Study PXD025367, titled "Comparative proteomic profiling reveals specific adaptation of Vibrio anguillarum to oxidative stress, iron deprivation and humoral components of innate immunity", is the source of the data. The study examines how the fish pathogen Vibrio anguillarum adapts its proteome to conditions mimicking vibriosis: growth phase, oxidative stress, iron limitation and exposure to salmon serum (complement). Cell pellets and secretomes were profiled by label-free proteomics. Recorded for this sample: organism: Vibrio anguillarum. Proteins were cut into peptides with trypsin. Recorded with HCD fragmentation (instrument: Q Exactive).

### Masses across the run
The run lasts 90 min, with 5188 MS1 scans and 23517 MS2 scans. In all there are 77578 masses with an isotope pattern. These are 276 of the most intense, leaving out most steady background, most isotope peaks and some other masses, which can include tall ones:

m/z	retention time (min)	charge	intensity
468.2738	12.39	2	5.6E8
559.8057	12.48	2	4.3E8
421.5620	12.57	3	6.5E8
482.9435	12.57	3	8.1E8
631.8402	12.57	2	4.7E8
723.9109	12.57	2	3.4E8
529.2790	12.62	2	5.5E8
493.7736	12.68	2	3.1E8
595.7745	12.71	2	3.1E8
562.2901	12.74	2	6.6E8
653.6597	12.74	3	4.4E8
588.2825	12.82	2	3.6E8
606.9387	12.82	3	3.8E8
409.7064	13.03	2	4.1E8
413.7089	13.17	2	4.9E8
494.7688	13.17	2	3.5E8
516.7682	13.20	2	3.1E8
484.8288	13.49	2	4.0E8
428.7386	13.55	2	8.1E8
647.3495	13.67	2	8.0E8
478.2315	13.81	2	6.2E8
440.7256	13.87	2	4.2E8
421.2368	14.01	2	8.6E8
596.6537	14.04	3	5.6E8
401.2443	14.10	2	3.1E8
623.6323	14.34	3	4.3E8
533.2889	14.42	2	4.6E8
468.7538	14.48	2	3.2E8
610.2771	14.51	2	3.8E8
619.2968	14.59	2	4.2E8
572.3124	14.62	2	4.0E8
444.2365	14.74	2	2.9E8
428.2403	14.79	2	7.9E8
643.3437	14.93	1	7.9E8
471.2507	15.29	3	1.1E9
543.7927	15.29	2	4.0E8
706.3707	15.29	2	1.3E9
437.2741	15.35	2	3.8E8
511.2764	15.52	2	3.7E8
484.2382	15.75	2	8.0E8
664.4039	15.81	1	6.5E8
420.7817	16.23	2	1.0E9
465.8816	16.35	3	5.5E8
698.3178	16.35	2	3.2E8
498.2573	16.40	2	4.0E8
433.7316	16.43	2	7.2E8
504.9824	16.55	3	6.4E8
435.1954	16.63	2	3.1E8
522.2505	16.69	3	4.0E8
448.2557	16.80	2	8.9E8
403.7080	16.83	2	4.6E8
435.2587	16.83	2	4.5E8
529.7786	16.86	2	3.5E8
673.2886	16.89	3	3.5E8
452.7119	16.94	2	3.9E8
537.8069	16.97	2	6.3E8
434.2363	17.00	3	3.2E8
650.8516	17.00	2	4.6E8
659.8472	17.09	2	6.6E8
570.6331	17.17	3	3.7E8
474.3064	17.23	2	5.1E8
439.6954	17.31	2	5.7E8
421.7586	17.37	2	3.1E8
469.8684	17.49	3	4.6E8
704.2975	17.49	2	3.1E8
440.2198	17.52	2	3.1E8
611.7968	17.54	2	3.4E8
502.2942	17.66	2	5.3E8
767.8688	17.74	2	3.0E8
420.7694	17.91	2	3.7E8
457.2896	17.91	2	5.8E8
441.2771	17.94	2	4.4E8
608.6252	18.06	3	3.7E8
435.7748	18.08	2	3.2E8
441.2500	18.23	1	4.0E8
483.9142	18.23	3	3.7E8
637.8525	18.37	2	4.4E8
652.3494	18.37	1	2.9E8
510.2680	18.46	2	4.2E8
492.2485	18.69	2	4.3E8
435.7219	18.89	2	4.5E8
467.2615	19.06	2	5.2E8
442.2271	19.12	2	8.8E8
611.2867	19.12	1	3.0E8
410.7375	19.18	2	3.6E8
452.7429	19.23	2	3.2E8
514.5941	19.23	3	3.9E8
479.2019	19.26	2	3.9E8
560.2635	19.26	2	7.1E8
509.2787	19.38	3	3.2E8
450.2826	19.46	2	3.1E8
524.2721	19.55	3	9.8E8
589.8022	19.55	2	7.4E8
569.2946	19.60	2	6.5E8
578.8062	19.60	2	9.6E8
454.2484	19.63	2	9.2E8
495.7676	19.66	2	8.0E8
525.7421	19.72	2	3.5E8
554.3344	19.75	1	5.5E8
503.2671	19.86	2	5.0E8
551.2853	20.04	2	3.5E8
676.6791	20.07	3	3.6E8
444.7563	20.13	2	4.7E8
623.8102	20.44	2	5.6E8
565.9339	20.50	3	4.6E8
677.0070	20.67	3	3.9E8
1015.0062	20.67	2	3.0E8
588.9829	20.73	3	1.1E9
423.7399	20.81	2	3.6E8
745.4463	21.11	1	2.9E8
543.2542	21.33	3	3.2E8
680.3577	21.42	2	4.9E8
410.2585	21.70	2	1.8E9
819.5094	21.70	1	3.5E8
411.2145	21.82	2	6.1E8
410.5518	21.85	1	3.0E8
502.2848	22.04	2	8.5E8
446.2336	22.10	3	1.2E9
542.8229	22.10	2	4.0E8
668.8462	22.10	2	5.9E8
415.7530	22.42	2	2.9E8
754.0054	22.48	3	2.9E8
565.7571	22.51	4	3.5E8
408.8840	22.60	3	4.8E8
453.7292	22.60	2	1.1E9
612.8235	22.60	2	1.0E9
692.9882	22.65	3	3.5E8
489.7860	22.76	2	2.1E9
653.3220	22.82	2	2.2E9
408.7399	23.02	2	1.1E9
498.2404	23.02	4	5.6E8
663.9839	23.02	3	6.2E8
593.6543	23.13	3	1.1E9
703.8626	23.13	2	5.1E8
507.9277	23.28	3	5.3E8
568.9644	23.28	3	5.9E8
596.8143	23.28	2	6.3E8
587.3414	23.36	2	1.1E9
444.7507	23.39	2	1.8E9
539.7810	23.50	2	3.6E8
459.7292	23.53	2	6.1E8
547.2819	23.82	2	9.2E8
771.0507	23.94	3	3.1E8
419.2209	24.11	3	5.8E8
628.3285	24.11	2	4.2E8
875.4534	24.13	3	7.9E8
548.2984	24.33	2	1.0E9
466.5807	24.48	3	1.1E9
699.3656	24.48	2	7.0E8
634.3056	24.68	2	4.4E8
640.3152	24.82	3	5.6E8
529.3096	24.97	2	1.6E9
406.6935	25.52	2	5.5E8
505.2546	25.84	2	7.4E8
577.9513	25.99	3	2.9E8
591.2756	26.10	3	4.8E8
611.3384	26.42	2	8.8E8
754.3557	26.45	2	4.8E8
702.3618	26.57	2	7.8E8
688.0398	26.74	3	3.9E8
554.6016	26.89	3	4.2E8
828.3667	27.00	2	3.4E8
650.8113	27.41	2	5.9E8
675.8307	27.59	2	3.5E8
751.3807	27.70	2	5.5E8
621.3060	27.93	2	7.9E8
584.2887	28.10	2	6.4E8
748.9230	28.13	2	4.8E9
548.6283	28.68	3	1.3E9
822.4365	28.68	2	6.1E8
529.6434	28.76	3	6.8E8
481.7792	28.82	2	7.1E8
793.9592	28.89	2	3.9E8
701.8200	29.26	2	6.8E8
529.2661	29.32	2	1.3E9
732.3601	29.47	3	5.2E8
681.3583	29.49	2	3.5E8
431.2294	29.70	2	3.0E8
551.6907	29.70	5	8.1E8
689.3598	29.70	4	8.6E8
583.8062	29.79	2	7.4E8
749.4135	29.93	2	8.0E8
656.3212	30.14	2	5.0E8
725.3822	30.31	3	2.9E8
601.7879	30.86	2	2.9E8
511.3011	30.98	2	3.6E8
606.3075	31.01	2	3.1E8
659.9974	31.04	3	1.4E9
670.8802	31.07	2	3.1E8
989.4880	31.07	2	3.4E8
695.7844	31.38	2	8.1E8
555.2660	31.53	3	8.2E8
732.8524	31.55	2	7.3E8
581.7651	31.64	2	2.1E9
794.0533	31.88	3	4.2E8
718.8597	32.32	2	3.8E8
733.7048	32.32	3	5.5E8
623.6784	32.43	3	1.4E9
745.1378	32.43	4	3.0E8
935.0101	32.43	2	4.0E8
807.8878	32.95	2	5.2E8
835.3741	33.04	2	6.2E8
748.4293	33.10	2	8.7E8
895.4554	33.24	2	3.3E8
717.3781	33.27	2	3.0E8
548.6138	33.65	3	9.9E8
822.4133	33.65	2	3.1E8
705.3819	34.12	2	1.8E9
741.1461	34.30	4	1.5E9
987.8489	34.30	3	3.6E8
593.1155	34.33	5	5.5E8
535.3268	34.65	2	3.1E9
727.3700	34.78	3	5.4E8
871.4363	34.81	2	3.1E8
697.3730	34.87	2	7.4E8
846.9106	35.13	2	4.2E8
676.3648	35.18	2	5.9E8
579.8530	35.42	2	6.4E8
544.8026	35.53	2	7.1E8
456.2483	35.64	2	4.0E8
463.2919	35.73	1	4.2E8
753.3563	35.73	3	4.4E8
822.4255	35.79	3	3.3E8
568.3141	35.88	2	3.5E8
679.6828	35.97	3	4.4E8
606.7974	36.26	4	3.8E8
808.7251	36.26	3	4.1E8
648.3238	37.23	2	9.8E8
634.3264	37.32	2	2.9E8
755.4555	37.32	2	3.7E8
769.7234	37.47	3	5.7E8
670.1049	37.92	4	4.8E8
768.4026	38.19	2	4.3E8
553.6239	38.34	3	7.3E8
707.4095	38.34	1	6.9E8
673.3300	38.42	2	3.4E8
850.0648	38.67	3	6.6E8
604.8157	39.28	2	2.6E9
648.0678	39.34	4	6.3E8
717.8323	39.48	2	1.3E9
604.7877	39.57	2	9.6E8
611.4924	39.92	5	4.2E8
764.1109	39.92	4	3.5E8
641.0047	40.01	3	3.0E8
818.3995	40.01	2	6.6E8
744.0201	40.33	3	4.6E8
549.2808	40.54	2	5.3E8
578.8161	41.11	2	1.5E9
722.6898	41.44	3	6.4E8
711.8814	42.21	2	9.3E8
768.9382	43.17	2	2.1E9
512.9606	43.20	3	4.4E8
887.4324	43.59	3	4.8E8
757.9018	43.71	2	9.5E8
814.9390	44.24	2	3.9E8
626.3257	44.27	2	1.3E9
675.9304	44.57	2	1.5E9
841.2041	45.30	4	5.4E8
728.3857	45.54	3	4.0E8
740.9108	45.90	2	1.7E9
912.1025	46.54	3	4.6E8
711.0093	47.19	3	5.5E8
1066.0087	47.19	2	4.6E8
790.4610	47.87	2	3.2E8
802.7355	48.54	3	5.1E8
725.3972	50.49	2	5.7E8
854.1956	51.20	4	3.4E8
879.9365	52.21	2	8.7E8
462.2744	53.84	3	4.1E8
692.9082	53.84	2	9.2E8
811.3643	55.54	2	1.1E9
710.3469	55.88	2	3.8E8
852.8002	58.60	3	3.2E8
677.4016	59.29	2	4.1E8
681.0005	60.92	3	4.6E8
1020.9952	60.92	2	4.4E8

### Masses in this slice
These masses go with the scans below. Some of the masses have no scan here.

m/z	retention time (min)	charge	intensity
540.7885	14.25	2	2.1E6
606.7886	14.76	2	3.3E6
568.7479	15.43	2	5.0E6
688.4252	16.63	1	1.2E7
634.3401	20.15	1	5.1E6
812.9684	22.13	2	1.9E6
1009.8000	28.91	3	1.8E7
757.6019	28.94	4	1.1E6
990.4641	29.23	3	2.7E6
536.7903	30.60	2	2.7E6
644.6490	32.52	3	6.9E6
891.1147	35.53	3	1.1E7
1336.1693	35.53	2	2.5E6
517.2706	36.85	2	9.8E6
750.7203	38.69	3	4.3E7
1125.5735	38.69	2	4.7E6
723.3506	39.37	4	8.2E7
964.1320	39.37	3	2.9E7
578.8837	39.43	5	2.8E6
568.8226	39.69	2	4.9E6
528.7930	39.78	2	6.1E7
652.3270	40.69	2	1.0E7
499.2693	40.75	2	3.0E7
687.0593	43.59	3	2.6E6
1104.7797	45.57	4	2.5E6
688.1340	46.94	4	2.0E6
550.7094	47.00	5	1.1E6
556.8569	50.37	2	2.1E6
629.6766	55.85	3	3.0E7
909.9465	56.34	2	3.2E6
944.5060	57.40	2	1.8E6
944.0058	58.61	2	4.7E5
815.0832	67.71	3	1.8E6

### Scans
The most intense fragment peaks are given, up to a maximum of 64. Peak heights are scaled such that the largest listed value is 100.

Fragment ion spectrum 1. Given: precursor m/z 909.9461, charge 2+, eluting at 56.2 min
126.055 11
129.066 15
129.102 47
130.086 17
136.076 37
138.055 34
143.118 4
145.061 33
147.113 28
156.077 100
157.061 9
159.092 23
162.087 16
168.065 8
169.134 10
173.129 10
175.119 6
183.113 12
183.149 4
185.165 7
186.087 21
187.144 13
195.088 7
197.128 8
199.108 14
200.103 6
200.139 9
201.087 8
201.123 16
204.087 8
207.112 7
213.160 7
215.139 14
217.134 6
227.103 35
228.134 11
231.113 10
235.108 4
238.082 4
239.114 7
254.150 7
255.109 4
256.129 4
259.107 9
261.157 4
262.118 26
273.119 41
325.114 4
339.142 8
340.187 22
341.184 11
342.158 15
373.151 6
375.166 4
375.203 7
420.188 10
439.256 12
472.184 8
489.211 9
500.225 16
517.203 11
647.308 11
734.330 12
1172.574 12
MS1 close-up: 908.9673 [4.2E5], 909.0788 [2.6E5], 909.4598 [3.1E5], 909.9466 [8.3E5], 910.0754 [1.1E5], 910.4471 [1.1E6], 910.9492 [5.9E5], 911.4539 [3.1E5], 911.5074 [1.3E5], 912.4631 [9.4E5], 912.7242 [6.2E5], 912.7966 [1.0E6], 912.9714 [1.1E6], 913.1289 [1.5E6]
Proposed peptide: SGQFNLPEIVSFGTWH
Conf.: 0.99
Next best: none
Peak annotations: b2 = 145.061 | y1 = 156.077 | imm. W = 159.092 | b3-H2O = 255.109 | b3 = 273.119 | internal-LPE = 340.187 | y2 = 342.158 | internal-FNL = 375.203 | b4 = 420.188 | internal-PEIV = 439.256 | y4 = 500.225 | b5-NH3 = 517.203 | y6 = 734.330

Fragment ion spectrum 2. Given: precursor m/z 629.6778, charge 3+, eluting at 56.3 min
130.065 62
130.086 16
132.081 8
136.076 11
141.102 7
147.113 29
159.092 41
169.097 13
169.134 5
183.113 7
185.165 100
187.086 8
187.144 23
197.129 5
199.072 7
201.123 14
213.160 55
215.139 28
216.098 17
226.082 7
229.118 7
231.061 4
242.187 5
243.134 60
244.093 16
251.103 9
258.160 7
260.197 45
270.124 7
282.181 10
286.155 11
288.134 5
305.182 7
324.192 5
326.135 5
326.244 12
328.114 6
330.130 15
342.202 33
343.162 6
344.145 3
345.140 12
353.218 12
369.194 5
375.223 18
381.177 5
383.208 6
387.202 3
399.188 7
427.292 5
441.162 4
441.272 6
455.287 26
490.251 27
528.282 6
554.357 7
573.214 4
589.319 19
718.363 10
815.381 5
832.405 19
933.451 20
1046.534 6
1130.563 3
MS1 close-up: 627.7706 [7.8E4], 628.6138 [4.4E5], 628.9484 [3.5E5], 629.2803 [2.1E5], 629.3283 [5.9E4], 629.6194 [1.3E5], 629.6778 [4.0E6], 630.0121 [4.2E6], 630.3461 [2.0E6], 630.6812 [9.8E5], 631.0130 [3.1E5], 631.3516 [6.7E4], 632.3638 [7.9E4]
Proposed peptide: LVLEVWTLTNEVDDLK
Conf.: 0.99
Next best: none
Peak annotations: y1-NH3 = 130.086 | y1 = 147.113 | imm. W = 159.092 | a2 = 185.165 | internal-TL-CO = 187.144 | internal-TL-H2O = 197.129 | internal-EV-CO = 201.123 | b2 = 213.160 | internal-TL = 215.139 | internal-TN = 216.098 | internal-NE-H2O = 226.082 | internal-EV = 229.118 | internal-DD = 231.061 | y2-H2O = 242.187 | internal-LE = 243.134 | internal-NE = 244.093 | y2 = 260.197 | internal-WT-H2O = 270.124 | y5-H2O++ = 286.155 | internal-WT = 288.134 | internal-VLE-H2O = 324.192 | internal-EVD-H2O = 326.135 | b3 = 326.244 | internal-VDD = 330.130 | internal-VLE = 342.202 | internal-NEV = 343.162 | internal-EVD = 344.145 | internal-TNE = 345.140 | internal-VWT-H2O = 369.194 | y3 = 375.223 | internal-VWT = 387.202 | a4 = 427.292 | internal-VLEV = 441.272 | b4 = 455.287 | y4 = 490.251 | internal-LEVW = 528.282 | b5 = 554.357 | y5 = 589.319 | y6 = 718.363 | y7-NH3 = 815.381 | y7 = 832.405 | y8 = 933.451 | y9 = 1046.534 | y10-NH3 = 1130.563

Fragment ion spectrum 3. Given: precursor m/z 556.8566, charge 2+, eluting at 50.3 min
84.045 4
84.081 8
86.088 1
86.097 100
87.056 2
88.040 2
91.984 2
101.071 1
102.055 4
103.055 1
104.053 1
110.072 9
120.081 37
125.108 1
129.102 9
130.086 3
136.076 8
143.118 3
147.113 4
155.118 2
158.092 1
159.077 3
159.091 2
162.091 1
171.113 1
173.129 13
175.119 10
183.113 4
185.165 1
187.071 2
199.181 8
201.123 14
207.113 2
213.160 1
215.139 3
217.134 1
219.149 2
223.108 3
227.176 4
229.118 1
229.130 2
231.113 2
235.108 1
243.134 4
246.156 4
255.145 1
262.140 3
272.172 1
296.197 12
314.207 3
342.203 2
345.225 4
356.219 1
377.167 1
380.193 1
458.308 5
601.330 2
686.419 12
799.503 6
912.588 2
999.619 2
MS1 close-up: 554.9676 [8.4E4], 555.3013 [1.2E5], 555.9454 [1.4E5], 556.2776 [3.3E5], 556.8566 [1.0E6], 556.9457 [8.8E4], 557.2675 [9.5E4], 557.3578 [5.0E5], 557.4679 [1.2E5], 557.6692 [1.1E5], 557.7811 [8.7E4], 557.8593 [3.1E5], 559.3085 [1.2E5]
Proposed peptide: LSLLEVLVAR
Conf.: 0.99
Next best: none
Peak annotations: imm. E-H2O = 84.045 | imm. L/I = 86.097 | imm. E = 102.055 | internal-VA-CO = 143.118 | y1-NH3 = 158.092 | internal-VA = 171.113 | a2 = 173.129 | y1 = 175.119 | b2-H2O = 183.113 | internal-VL-CO = 185.165 | internal-LL-CO = 199.181 | b2 = 201.123 | internal-VL = 213.160 | internal-LE-CO = 215.139 | internal-LL = 227.176 | internal-EV = 229.118 | y2-NH3 = 229.130 | internal-LE = 243.134 | y2 = 246.156 | b3-H2O = 296.197 | b3 = 314.207 | internal-LEV = 342.203 | y3 = 345.225 | internal-LLE = 356.219 | y4 = 458.308 | y6 = 686.419 | y7 = 799.503 | y8 = 912.588 | y9 = 999.619

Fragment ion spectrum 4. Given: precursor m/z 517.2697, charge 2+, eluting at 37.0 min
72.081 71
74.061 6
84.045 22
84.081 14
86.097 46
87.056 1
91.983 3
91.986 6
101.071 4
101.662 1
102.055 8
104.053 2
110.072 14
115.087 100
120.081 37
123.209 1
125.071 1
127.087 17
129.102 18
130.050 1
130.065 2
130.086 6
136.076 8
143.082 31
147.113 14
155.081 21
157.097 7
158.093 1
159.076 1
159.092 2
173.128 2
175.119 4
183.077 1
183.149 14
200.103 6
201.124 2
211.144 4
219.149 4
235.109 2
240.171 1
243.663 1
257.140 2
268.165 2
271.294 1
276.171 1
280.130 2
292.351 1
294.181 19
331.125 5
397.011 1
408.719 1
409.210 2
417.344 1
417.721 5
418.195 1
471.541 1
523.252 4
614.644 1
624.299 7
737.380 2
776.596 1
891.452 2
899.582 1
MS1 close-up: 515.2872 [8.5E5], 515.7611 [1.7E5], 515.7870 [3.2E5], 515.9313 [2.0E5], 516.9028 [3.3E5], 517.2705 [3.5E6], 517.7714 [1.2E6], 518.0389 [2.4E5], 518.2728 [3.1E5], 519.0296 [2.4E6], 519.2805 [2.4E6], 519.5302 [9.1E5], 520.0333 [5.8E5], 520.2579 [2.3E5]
Proposed peptide: no peptide assigned

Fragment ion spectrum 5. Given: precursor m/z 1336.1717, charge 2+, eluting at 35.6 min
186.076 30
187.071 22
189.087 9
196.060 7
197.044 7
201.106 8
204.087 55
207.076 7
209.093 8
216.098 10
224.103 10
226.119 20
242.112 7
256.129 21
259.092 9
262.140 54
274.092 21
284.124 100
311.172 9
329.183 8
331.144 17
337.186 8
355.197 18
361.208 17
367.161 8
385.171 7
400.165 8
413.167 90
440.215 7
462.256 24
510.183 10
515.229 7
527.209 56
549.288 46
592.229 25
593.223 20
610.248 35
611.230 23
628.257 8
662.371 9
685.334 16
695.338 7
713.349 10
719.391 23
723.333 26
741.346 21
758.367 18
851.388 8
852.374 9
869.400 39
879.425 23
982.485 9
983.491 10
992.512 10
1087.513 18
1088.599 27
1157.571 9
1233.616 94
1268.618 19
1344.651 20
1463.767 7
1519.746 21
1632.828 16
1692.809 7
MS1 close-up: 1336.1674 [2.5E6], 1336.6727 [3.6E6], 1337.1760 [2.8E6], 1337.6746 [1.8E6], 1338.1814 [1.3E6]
Proposed peptide: AVPGEENTLQLSAQPGSLC(cam)GLSTVDK
Conf.: 0.90
Next best: none
Peak annotations: internal-PGS-H2O = 224.103 | internal-PGS = 242.112 | y2 = 262.140 | internal-PGE = 284.124 | internal-NTL-H2O = 311.172 | internal-NTL = 329.183 | internal-LC(cam)G = 331.144 | internal-PGSL = 355.197 | y3 = 361.208 | internal-PGEE = 413.167 | y4 = 462.256 | internal-PGSLC(cam) = 515.229 | internal-PGEEN = 527.209 | y5 = 549.288 | internal-PGEENT = 628.257 | y6 = 662.371 | y7 = 719.391 | y8 = 879.425 | y9 = 992.512 | y12 = 1233.616 | y13-NH3 = 1344.651 | y15 = 1519.746 | y16 = 1632.828

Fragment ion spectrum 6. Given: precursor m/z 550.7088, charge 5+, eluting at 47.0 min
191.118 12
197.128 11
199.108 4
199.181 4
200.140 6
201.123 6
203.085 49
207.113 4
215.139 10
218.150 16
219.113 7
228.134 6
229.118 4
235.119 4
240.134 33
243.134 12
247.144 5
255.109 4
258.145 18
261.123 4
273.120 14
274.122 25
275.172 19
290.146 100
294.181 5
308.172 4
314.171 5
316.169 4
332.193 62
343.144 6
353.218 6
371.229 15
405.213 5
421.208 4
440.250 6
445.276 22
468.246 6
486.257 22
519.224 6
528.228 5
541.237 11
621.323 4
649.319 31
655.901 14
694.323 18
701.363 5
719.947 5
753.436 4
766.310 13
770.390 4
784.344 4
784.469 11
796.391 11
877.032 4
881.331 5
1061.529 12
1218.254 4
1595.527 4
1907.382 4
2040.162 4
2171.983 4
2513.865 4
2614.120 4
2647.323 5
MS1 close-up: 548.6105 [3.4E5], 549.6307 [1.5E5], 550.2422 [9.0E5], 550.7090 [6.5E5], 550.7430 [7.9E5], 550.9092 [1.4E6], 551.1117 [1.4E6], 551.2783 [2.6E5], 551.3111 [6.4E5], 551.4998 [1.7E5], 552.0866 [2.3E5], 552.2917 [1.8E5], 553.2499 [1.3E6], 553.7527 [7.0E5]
Proposed peptide: KELDYFAMALEKPARPFLAILGGAK
Conf.: 0.98
Next best: none
Peak annotations: internal-FA-CO = 191.118 | y2-H2O = 200.140 | y2-NH3 = 201.123 | internal-AM = 203.085 | internal-EL-CO = 215.139 | y2 = 218.150 | internal-FA = 219.113 | internal-LGG = 228.134 | internal-LD = 229.118 | b4-NH3++ = 235.119 | b2-H2O = 240.134 | internal-EL = 243.134 | b2 = 258.145 | internal-AMA = 274.122 | y3 = 275.172 | internal-ALE = 314.171 | internal-MAL = 316.169 | y4 = 332.193 | b3-H2O = 353.218 | b3 = 371.229 | y5 = 445.276 | b4-H2O = 468.246 | b4 = 486.257 | a5 = 621.323 | b5 = 649.319 | y13++ = 655.901 | y14++ = 719.947 | y15++ = 784.469 | b6 = 796.391

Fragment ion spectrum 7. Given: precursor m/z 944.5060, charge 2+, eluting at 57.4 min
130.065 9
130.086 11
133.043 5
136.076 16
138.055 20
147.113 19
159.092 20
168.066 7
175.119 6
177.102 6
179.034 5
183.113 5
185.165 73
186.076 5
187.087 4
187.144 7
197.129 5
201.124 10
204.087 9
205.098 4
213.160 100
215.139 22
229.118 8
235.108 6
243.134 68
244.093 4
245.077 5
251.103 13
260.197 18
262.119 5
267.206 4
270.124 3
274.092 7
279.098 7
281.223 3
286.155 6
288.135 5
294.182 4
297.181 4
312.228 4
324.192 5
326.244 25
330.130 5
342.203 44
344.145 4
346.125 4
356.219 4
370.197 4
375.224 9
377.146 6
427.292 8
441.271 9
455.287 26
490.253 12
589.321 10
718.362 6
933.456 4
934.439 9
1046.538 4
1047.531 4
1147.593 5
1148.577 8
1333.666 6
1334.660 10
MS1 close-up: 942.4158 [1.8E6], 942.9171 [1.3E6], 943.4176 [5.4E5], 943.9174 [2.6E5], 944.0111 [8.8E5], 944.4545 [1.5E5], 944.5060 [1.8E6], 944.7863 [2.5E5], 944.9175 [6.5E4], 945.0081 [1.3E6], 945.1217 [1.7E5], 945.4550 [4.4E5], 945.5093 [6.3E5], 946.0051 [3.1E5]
Relative to scan 2, the neutral mass is about 0.99 Da heavier. Recurring here: scan 2's b3, b4, y1, y2, y3, y4, y5 and y6. Moved by the same mass: scan 2's y8 to 934.439, y9 to 1047.531.
Proposed peptide: LVLEVWTLTN(deam)EVDDLK
Conf.: 0.65
Next best: LVLEVWTLTNEVDDLK via the M+1 peak (confidence 0.25)
Peak annotations, assuming the first: y1-NH3 = 130.086 | y1 = 147.113 | imm. W = 159.092 | a2 = 185.165 | internal-TL-CO = 187.144 | internal-TL-H2O = 197.129 | internal-EV-CO = 201.124 | b2 = 213.160 | internal-TL = 215.139 | internal-EV = 229.118 | internal-LE = 243.134 | internal-N(deam)E = 245.077 | y2 = 260.197 | internal-WT-H2O = 270.124 | internal-VW = 286.155 | internal-WT = 288.135 | internal-VLE-H2O = 324.192 | b3 = 326.244 | internal-VDD = 330.130 | internal-VLE = 342.203 | internal-N(deam)EV = 344.145 | internal-TN(deam)E = 346.125 | y3 = 375.224 | a4 = 427.292 | internal-VLEV = 441.271 | b4 = 455.287 | y4 = 490.253 | y5 = 589.321 | y6 = 718.362 | y8 = 934.439 | y9 = 1047.531 | y10 = 1148.577 | y11 = 1334.660

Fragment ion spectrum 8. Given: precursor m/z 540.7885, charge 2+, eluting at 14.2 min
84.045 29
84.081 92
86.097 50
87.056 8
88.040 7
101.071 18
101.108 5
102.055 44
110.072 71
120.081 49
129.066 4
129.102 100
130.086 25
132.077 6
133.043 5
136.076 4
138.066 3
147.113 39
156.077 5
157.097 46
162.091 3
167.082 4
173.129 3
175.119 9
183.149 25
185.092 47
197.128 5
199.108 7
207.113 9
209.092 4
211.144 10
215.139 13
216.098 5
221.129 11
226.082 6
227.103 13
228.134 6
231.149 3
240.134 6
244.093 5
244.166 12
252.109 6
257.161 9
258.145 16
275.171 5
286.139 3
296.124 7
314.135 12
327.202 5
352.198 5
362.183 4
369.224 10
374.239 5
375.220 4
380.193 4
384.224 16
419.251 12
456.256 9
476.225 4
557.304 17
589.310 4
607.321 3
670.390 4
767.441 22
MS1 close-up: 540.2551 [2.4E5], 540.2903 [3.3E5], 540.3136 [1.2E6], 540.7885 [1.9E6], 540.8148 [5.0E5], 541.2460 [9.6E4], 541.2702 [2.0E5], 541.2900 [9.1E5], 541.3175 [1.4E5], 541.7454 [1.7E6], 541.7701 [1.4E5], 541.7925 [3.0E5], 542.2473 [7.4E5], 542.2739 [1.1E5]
Proposed peptide: SPEPITSPPR
Conf.: 0.99
Next best: none
Peak annotations: imm. E-H2O = 84.045 | imm. L/I = 86.097 | imm. E = 102.055 | a2 = 157.097 | b2-H2O = 167.082 | y1 = 175.119 | b2 = 185.092 | a3 = 286.139 | b3-H2O = 296.124 | b3 = 314.135 | y3-NH3 = 352.198 | y3 = 369.224 | y7-H2O++ = 375.220 | y7++ = 384.224 | y4 = 456.256 | y5 = 557.304 | y6 = 670.390 | y7 = 767.441

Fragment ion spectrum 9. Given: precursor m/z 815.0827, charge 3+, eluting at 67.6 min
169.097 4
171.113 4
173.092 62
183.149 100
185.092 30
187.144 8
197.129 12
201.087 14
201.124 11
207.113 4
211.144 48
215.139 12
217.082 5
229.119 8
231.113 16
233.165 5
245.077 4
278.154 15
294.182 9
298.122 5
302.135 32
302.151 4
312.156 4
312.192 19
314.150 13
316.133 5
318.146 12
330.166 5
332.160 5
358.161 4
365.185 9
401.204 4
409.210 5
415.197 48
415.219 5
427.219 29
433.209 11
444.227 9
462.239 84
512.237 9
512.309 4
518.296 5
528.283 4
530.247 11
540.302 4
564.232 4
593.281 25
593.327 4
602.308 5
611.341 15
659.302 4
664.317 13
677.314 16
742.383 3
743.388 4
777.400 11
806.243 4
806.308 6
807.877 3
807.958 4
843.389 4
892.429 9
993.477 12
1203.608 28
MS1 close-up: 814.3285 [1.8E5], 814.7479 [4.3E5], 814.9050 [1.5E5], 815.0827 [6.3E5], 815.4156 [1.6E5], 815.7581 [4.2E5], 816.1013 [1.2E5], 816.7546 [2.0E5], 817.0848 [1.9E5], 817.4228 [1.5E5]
Proposed peptide: TAELDFP(ox)SFTIPLTDLAMPSMK via the M+2 peak
Conf.: 0.85
Next best: none
Peak annotations: b2 = 173.092 | internal-IP-CO = 183.149 | internal-PS = 185.092 | internal-TI-CO = 187.144 | internal-TI-H2O = 197.129 | internal-AE = 201.087 | internal-LD-CO = 201.124 | internal-IP = 211.144 | internal-TI = 215.139 | internal-TD = 217.082 | internal-LD = 229.119 | y2 = 278.154 | internal-TIP-H2O = 294.182 | internal-MPS-H2O = 298.122 | b3 = 302.135 | internal-LTD-H2O = 312.156 | internal-TIP = 312.192 | internal-MPS = 316.133 | internal-LTD = 330.166 | internal-ELD = 358.161 | y3 = 365.185 | internal-TDLA = 401.204 | b4 = 415.219 | internal-PLTD = 427.219 | y4-H2O = 444.227 | y4 = 462.239 | b5-H2O = 512.237 | b5 = 530.247 | internal-PLTDL = 540.302 | y5 = 593.281 | y11++ = 602.308 | internal-PLTDLA = 611.341 | b6-H2O = 659.302 | y6 = 664.317 | b6 = 677.314 | y7 = 777.400 | y8 = 892.429 | y9 = 993.477 | y11 = 1203.608

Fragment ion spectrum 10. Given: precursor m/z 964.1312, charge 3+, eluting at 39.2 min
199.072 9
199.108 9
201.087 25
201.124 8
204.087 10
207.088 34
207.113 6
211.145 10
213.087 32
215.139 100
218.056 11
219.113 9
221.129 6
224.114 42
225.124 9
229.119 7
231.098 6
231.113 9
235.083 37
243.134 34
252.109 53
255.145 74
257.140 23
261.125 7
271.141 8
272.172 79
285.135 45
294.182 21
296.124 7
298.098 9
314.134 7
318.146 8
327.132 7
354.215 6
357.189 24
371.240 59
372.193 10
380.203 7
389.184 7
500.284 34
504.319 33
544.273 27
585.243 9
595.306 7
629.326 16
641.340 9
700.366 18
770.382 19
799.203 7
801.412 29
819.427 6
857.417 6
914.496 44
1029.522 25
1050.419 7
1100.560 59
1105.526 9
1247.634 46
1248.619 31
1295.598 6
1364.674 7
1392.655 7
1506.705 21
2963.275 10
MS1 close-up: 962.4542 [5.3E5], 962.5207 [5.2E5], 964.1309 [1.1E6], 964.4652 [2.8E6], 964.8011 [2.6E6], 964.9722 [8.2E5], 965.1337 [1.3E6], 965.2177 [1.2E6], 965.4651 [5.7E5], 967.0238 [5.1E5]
Proposed peptide: RAENGLESFTMGVNHFADLTAEEVPR
Conf.: 0.99
Next best: none
Peak annotations: internal-AE = 201.087 | internal-DL-CO = 201.124 | internal-LT = 215.139 | internal-FA = 219.113 | internal-NH-CO = 224.114 | internal-LE-H2O = 225.124 | internal-DL = 229.119 | internal-LE = 243.134 | internal-NH = 252.109 | y2-NH3 = 255.145 | internal-HF-CO = 257.140 | internal-GVN = 271.141 | y2 = 272.172 | internal-HF = 285.135 | y3-NH3 = 354.215 | b3 = 357.189 | y3 = 371.240 | internal-TMGV = 389.184 | y4 = 500.284 | y5 = 629.326 | b6 = 641.340 | y6 = 700.366 | b7 = 770.382 | y7 = 801.412 | b8 = 857.417 | y8 = 914.496 | y9 = 1029.522 | y10 = 1100.560 | b10 = 1105.526 | y11 = 1247.634 | a13 = 1364.674 | b13 = 1392.655 | b14 = 1506.705

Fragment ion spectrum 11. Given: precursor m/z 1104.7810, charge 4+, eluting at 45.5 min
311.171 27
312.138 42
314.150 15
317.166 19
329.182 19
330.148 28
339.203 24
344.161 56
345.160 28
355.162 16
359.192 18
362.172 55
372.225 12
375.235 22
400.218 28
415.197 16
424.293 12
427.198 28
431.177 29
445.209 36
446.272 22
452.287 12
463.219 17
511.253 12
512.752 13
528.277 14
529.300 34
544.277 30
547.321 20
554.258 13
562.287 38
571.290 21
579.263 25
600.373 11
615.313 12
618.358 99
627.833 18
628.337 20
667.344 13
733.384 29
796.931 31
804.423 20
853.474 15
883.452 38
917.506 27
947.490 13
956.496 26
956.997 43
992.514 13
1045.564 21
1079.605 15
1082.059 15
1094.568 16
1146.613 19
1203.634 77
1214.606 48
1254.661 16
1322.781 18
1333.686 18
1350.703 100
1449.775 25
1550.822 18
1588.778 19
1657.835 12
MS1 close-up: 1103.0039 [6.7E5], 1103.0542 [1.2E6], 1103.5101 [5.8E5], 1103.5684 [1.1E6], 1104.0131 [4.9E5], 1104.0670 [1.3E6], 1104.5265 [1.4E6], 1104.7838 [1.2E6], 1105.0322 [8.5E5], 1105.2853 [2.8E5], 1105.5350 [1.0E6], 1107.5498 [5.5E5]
Proposed peptide: unidentified

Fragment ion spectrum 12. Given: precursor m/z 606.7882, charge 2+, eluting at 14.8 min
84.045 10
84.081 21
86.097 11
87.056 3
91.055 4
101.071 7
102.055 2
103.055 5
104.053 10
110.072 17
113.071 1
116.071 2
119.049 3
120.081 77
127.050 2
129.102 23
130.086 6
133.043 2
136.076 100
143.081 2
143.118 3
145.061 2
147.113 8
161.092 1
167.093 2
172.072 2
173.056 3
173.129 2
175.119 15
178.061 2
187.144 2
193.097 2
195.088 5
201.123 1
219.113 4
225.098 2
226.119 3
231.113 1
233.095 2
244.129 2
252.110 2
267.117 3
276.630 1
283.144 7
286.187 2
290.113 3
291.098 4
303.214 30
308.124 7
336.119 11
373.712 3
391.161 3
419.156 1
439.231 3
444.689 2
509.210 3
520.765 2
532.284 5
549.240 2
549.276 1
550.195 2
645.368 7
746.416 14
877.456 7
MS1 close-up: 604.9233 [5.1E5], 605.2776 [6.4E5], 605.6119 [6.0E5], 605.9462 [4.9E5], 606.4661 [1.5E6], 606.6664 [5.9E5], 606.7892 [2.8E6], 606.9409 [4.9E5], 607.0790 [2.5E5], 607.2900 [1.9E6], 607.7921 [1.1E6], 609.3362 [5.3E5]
Proposed peptide: N(deam)GYMTINDKR
Conf.: 0.99
Next best: none
Peak annotations: imm. K-NH3 = 84.081 | imm. L/I = 86.097 | imm. N = 87.056 | imm. M = 104.053 | imm. Y = 136.076 | a2 = 145.061 | b2 = 173.056 | y1 = 175.119 | internal-MT = 233.095 | internal-DK = 244.129 | y2-NH3 = 286.187 | y2 = 303.214 | a3 = 308.124 | b3 = 336.119 | y6++ = 373.712 | y7++ = 439.231 | y8++ = 520.765 | y4 = 532.284 | y9++ = 549.276 | b5-H2O = 550.195 | y5 = 645.368 | y6 = 746.416 | y7 = 877.456

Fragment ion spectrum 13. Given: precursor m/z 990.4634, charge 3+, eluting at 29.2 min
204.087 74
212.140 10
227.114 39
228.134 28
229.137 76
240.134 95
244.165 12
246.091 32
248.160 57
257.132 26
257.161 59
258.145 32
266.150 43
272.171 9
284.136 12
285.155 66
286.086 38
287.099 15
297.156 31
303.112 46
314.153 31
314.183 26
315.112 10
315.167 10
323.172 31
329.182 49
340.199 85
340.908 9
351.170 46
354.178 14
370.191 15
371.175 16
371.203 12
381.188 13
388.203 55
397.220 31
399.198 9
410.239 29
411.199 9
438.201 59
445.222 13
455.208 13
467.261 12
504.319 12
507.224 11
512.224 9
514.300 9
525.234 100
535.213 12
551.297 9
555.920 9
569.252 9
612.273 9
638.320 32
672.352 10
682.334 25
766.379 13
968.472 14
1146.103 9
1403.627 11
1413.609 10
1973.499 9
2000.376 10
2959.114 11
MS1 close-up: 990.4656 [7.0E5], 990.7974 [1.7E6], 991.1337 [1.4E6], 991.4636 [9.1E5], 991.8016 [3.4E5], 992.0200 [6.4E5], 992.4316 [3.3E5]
Proposed peptide: GMGGLGGGLGSLGGGDFTSTGHQTTQISSCTK
Conf.: 0.90
Next best: none
Peak annotations: internal-GGL = 228.134 | internal-LGS-H2O = 240.134 | b3 = 246.091 | y2 = 248.160 | internal-LGS = 258.145 | internal-GGLG = 285.155 | internal-GGGD = 287.099 | b4 = 303.112 | internal-GLGS = 315.167 | internal-QIS = 329.182 | y3 = 351.170 | y4 = 438.201 | b6-H2O = 455.208 | y5-H2O = 507.224 | b7-H2O = 512.224 | y5 = 525.234 | b8-H2O = 569.252 | y6 = 638.320 | b9-H2O = 682.334 | y7 = 766.379 | y9 = 968.472 | b31-NH3++ = 1403.627

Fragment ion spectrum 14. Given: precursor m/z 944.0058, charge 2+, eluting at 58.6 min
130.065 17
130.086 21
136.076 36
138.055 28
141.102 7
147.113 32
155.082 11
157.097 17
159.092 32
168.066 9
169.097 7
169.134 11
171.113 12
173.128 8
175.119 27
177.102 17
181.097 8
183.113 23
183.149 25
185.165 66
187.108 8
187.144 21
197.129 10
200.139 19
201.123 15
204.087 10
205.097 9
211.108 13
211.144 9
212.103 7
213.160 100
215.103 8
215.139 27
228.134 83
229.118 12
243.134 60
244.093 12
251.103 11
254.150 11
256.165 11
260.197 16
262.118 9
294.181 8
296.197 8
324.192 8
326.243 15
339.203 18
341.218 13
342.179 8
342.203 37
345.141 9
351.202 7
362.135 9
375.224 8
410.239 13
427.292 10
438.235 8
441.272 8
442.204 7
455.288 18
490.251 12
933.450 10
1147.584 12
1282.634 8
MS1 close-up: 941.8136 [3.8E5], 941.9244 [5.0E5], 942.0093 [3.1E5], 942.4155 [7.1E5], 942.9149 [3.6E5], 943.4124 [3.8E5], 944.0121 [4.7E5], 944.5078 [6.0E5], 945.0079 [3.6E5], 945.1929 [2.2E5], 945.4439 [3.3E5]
Same neutral mass as scan 2, at another charge, but 2 min later. The peaks in common include scan 2's b2, b3, b4, y1, y2, y3, y4 and y8.
Proposed peptide: LVLEVWTLTNEVDDLK
Conf.: 0.90
Next best: none
Peak annotations: y1-NH3 = 130.086 | y1 = 147.113 | imm. W = 159.092 | a2 = 185.165 | b2 = 213.160 | y2 = 260.197 | internal-VLE-H2O = 324.192 | b3 = 326.243 | internal-VLE = 342.203 | internal-TNE = 345.141 | y3 = 375.224 | a4 = 427.292 | internal-VLEV = 441.272 | b4 = 455.288 | y4 = 490.251 | y8 = 933.450 | y10 = 1147.584

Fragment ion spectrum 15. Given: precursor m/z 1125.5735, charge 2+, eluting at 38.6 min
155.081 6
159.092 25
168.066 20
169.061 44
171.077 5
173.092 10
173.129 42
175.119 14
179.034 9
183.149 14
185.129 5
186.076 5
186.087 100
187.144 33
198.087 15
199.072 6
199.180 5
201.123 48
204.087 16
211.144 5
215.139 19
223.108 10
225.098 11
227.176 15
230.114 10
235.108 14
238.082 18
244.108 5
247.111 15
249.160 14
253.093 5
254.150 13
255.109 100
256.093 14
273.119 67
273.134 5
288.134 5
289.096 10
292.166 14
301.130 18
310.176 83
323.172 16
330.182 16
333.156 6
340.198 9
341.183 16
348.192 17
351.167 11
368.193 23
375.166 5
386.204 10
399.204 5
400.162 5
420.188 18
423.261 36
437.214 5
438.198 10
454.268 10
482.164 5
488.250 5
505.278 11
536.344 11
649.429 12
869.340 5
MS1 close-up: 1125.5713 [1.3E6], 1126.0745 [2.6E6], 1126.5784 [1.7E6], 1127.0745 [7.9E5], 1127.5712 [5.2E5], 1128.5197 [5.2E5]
Proposed peptide: GQSLFSLATQSHDNDLLLYK
Conf.: 0.90
Next best: none
Peak annotations: internal-AT-H2O = 155.081 | b2-NH3 = 169.061 | internal-AT = 173.092 | internal-SL-CO = 173.129 | internal-LA = 185.129 | b2 = 186.087 | internal-LL-CO = 199.180 | internal-SL = 201.123 | internal-SH = 225.098 | internal-LL = 227.176 | internal-TQ = 230.114 | internal-FS = 235.108 | internal-HD = 253.093 | b3-H2O = 255.109 | b3-NH3 = 256.093 | b3 = 273.119 | y2-H2O = 292.166 | y2 = 310.176 | internal-SLF-H2O = 330.182 | internal-SLF = 348.192 | b4-H2O = 368.193 | b4 = 386.204 | y3 = 423.261 | internal-HDND = 482.164 | y4 = 536.344 | y5 = 649.429

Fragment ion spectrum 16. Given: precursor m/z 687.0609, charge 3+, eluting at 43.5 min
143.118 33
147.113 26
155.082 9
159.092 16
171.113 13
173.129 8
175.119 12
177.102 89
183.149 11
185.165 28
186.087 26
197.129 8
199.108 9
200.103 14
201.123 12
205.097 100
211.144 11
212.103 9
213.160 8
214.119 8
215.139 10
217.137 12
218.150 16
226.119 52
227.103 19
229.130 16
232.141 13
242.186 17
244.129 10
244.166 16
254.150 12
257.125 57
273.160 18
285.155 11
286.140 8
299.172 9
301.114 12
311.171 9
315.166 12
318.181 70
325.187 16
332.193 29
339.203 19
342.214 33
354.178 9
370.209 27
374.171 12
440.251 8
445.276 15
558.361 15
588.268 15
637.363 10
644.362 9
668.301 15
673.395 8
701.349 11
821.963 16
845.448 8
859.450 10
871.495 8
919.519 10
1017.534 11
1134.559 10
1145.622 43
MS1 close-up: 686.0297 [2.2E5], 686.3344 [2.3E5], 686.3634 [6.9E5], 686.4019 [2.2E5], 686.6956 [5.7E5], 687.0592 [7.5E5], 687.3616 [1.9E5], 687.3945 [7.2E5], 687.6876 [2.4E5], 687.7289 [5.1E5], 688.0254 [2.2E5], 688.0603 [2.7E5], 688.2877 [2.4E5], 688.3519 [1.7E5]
Proposed peptide: GFLVGGAALKPEFVDIINAK
Conf.: 0.99
Next best: none
Peak annotations: y1 = 147.113 | a2 = 177.102 | internal-LV-CO = 185.165 | internal-NA = 186.087 | internal-PE-CO = 199.108 | internal-GAA = 200.103 | y2-NH3 = 201.123 | b2 = 205.097 | internal-LV = 213.160 | internal-VGG = 214.119 | y2 = 218.150 | internal-PE = 227.103 | internal-LK = 242.186 | internal-GGAA = 257.125 | internal-VGGA = 285.155 | internal-INA = 299.172 | y3-NH3 = 315.166 | b3 = 318.181 | y3 = 332.193 | internal-PEF = 374.171 | y4 = 445.276 | y5 = 558.361 | internal-PEFVD = 588.268 | y11++ = 637.363 | b13++ = 644.362 | y6 = 673.395 | internal-PEFVDI = 701.349 | y16++ = 821.963 | y17++ = 871.495 | y8 = 919.519 | y10 = 1145.622

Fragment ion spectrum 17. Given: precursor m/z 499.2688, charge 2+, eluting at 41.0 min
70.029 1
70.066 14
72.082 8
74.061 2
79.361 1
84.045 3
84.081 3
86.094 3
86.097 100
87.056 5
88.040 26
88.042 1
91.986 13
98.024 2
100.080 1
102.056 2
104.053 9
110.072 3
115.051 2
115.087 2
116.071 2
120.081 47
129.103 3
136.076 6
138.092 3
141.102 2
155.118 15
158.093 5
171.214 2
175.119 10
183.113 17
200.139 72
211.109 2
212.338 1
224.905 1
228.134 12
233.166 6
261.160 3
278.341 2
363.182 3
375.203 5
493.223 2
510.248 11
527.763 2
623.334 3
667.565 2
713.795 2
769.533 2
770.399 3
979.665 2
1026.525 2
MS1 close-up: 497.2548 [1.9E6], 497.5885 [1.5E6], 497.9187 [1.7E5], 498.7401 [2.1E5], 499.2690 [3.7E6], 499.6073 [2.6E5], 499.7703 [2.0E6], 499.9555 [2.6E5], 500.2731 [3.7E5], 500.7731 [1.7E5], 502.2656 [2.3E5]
Proposed peptide: NLFIFGMR
Conf.: 0.99
Next best: none
Peak annotations: imm. L/I = 86.097 | a1 = 87.056 | imm. M = 104.053 | imm. F = 120.081 | y1-NH3 = 158.093 | y1 = 175.119 | a2 = 200.139 | b2-NH3 = 211.109 | b2 = 228.134 | internal-LF-CO = 233.166 | internal-LF = 261.160 | y3 = 363.182 | b3 = 375.203 | y4-NH3 = 493.223 | y4 = 510.248 | y5 = 623.334 | y6 = 770.399

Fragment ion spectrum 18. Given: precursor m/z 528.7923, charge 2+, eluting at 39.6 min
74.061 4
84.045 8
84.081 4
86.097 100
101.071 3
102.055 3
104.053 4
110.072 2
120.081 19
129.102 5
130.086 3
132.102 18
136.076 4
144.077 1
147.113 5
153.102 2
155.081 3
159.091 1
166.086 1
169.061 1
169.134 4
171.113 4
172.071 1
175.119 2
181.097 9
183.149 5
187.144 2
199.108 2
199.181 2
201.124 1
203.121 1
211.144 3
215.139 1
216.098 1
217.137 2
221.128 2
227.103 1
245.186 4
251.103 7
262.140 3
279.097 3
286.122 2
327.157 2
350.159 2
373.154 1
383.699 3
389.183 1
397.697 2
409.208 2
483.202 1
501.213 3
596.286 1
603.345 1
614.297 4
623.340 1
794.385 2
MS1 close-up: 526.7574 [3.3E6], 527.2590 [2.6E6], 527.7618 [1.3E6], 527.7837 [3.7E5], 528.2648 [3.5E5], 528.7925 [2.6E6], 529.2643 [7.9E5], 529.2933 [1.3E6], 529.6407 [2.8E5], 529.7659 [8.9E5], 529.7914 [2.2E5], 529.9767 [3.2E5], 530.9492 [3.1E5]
Proposed peptide: IPGMSQPTIL
Conf.: 0.55
Next best: none
Peak annotations: imm. T = 74.061 | imm. Q-NH3 = 84.045 | imm. L/I = 86.097 | imm. Q = 101.071 | imm. M = 104.053 | y1 = 132.102 | internal-PG = 155.081 | internal-PT-CO = 171.113 | internal-PT-H2O = 181.097 | a2 = 183.149 | internal-TI-CO = 187.144 | internal-PT = 199.108 | b2 = 211.144 | internal-TI = 215.139 | internal-SQ = 216.098 | y2 = 245.186 | internal-PGM = 286.122 | internal-PGMS = 373.154 | internal-PGMSQ = 501.213 | b6-H2O = 596.286 | b6 = 614.297 | b8-H2O = 794.385

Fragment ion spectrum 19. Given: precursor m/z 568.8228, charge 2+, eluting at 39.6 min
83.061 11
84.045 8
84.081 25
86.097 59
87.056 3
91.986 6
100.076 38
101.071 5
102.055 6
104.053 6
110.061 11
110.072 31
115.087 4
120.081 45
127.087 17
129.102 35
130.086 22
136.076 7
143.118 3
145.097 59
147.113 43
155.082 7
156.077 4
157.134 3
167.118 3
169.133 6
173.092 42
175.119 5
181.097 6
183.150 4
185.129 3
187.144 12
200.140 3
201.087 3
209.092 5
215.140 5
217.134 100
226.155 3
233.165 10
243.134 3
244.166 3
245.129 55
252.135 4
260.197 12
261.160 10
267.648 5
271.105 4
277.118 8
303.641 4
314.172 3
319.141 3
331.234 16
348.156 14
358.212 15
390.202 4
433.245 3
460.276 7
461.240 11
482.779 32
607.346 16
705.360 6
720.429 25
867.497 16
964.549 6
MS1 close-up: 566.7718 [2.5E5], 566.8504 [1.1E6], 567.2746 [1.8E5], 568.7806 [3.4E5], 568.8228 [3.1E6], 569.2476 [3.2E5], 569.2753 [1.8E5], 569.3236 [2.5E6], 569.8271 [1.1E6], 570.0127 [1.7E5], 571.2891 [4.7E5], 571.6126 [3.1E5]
Proposed peptide: ATPFLFEALK
Conf.: 0.99
Next best: none
Peak annotations: imm. E-H2O = 84.045 | imm. K-NH3 = 84.081 | imm. L/I = 86.097 | imm. E = 102.055 | imm. F = 120.081 | y1-H2O = 129.102 | y1-NH3 = 130.086 | a2 = 145.097 | y1 = 147.113 | b2-H2O = 155.082 | internal-AL-CO = 157.134 | b2 = 173.092 | internal-AL = 185.129 | internal-EA = 201.087 | internal-PF-CO = 217.134 | internal-FL-CO = 233.165 | internal-PF = 245.129 | b3-H2O = 252.135 | y2 = 260.197 | internal-FL = 261.160 | internal-FE = 277.118 | internal-EAL = 314.172 | y3 = 331.234 | internal-FEA = 348.156 | internal-PFL = 358.212 | internal-LFE = 390.202 | y4 = 460.276 | internal-LFEA = 461.240 | y8++ = 482.779 | y5 = 607.346 | internal-PFLFEA = 705.360 | y6 = 720.429 | y7 = 867.497 | y8 = 964.549

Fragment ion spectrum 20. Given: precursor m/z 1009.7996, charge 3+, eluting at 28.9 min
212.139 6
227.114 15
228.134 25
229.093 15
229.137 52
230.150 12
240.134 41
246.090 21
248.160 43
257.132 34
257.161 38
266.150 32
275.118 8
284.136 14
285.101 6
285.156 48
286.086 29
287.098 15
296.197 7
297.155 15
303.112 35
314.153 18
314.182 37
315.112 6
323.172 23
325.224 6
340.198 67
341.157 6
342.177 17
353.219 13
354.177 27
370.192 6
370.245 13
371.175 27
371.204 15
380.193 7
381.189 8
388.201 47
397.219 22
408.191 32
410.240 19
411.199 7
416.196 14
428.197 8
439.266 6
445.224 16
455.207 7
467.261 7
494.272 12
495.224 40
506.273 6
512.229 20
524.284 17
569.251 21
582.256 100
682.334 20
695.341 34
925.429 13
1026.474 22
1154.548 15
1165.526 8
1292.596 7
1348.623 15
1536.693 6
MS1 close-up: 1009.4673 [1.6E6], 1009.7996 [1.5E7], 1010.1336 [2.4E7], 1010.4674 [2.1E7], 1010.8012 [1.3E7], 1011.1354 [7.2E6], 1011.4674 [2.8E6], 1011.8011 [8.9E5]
Compared with scan 13, this peptide measures about 58.01 Da heavier. Shared peaks include that scan's b3, b4 and y2. Shifted by that mass: scan 13's y9 to 1026.474.
Proposed peptide: GMGGLGGGLGSLGGGDFTSTGHQTTQ(deam)ISSC(cam)TK
Conf.: 0.90
Next best: none
Peak annotations: internal-GGL = 228.134 | y2-H2O = 230.150 | b3 = 246.090 | y2 = 248.160 | a4 = 275.118 | b4-H2O = 285.101 | internal-GGLG = 285.156 | internal-GGGD = 287.098 | b4 = 303.112 | a5 = 388.201 | y3 = 408.191 | b5 = 416.196 | b6-H2O = 455.207 | y4 = 495.224 | b7-H2O = 512.229 | b8-H2O = 569.251 | y5 = 582.256 | b9-H2O = 682.334 | y6 = 695.341 | y8 = 925.429 | y9 = 1026.474 | y12 = 1348.623 | y14 = 1536.693

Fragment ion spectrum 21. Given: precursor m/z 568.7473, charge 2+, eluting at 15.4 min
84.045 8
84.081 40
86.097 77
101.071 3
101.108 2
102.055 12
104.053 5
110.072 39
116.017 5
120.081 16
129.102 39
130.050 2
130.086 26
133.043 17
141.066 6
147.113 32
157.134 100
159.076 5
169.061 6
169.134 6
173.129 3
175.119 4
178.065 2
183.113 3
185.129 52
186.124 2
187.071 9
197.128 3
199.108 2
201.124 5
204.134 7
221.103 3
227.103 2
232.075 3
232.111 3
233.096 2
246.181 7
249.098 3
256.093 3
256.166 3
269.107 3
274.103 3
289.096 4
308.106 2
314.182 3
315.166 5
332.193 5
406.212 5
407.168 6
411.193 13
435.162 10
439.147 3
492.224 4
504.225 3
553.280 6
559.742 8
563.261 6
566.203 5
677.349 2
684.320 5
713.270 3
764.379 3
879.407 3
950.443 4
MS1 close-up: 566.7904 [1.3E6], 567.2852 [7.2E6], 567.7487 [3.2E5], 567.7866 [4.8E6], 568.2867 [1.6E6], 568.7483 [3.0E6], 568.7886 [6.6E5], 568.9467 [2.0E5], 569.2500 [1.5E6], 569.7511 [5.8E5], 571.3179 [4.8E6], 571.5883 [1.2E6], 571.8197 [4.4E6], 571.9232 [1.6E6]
Proposed peptide: EGEHMFC(cam)VK
Conf.: 0.99
Next best: none
Peak annotations: imm. E-H2O = 84.045 | imm. K-NH3 = 84.081 | imm. K = 101.108 | a1 = 102.055 | imm. M = 104.053 | imm. H = 110.072 | imm. F = 120.081 | y1-H2O = 129.102 | y1-NH3 = 130.086 | imm. C(cam) = 133.043 | y1 = 147.113 | a2 = 159.076 | b2-H2O = 169.061 | b2 = 187.071 | y2 = 246.181 | y3 = 406.212 | y6++ = 411.193 | b4-H2O = 435.162 | internal-MFC(cam) = 439.147 | y8++ = 504.225 | y4 = 553.280 | precursor-H2O++ = 559.742 | b5-H2O = 566.203 | y5 = 684.320 | b6-H2O = 713.270

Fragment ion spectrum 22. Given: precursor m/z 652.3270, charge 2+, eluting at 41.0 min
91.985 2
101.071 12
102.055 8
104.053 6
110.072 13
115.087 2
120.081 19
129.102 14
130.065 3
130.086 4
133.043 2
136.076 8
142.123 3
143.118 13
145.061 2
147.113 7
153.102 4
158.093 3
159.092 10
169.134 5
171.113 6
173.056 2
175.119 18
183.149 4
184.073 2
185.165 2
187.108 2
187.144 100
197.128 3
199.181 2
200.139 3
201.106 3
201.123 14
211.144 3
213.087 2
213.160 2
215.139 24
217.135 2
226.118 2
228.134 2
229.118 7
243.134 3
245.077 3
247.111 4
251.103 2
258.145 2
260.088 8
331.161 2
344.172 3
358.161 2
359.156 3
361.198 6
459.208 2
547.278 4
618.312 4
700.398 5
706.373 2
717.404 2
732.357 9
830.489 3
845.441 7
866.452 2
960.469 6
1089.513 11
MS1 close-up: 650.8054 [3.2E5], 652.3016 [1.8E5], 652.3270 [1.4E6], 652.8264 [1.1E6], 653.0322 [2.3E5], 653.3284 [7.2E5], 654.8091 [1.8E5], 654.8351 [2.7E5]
Proposed peptide: TLEDINAWWR
Conf.: 0.99
Next best: none
Peak annotations: imm. E = 102.055 | y1-NH3 = 158.093 | imm. W = 159.092 | y1 = 175.119 | a2 = 187.144 | b2-H2O = 197.128 | internal-IN-CO = 200.139 | internal-DI-CO = 201.123 | b2 = 215.139 | internal-IN = 228.134 | internal-DI = 229.118 | internal-LE = 243.134 | internal-ED = 245.077 | y2-NH3 = 344.172 | internal-LED = 358.161 | y2 = 361.198 | b4 = 459.208 | y3 = 547.278 | y4 = 618.312 | y5 = 732.357 | y6 = 845.441 | y7 = 960.469 | y8 = 1089.513

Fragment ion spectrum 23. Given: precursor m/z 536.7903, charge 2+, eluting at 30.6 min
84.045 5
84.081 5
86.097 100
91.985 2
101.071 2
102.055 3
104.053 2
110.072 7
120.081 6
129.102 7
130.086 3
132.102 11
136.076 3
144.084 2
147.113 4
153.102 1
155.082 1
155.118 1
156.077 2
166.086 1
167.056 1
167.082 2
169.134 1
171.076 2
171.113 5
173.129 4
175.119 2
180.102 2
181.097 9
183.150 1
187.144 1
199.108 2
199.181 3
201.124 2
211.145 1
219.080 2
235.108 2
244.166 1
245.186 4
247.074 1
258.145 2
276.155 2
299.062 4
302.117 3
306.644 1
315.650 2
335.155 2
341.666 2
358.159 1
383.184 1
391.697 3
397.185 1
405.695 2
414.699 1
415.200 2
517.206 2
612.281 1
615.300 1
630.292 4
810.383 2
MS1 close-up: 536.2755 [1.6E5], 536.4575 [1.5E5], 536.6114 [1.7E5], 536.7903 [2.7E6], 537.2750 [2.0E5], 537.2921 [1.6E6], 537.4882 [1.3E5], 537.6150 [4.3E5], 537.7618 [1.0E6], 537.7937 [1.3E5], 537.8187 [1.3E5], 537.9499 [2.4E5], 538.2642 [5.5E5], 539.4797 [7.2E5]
Proposed peptide: IPGM(ox)SQPTIL
Conf.: 0.70
Next best: none
Peak annotations: imm. Q-NH3 = 84.045 | imm. L/I = 86.097 | imm. Q = 101.071 | imm. M = 104.053 | y1 = 132.102 | internal-PG = 155.082 | internal-PT-CO = 171.113 | internal-PT-H2O = 181.097 | a2 = 183.150 | internal-PT = 199.108 | b2 = 211.145 | y2 = 245.186 | internal-PGM(ox) = 302.117 | b4 = 415.200 | internal-PGM(ox)SQ = 517.206 | b6-H2O = 612.281 | b6 = 630.292 | b8-H2O = 810.383

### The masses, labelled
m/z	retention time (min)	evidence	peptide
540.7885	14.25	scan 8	SPEPITSPPR
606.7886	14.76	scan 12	N(deam)GYMTINDKR
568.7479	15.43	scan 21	EGEHMFC(cam)VK
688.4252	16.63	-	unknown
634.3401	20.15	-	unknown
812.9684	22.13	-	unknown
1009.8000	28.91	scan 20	GMGGLGGGLGSLGGGDFTSTGHQTTQ(deam)ISSC(cam)TK
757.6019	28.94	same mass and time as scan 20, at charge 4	GMGGLGGGLGSLGGGDFTSTGHQTTQ(deam)ISSC(cam)TK
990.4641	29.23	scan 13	GMGGLGGGLGSLGGGDFTSTGHQTTQISSCTK
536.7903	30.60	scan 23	IPGM(ox)SQPTIL (uncertain)
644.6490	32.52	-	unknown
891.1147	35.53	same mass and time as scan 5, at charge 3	AVPGEENTLQLSAQPGSLC(cam)GLSTVDK
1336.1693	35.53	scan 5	AVPGEENTLQLSAQPGSLC(cam)GLSTVDK
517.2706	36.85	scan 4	unknown
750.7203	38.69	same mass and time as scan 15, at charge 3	GQSLFSLATQSHDNDLLLYK
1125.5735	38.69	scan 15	GQSLFSLATQSHDNDLLLYK
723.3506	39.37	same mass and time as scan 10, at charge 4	RAENGLESFTMGVNHFADLTAEEVPR
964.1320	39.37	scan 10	RAENGLESFTMGVNHFADLTAEEVPR
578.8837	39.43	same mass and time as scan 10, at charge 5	RAENGLESFTMGVNHFADLTAEEVPR
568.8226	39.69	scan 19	ATPFLFEALK
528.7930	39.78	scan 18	IPGMSQPTIL (uncertain)
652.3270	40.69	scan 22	TLEDINAWWR
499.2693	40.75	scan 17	NLFIFGMR
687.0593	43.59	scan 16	GFLVGGAALKPEFVDIINAK
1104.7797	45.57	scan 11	unknown
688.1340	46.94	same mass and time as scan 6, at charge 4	KELDYFAMALEKPARPFLAILGGAK
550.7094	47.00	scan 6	KELDYFAMALEKPARPFLAILGGAK
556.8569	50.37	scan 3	LSLLEVLVAR
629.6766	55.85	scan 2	LVLEVWTLTNEVDDLK
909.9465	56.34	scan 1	SGQFNLPEIVSFGTWH
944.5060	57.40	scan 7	LVLEVWTLTN(deam)EVDDLK (uncertain)
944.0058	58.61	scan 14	LVLEVWTLTNEVDDLK
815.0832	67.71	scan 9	TAELDFP(ox)SFTIPLTDLAMPSMK via the M+2 peak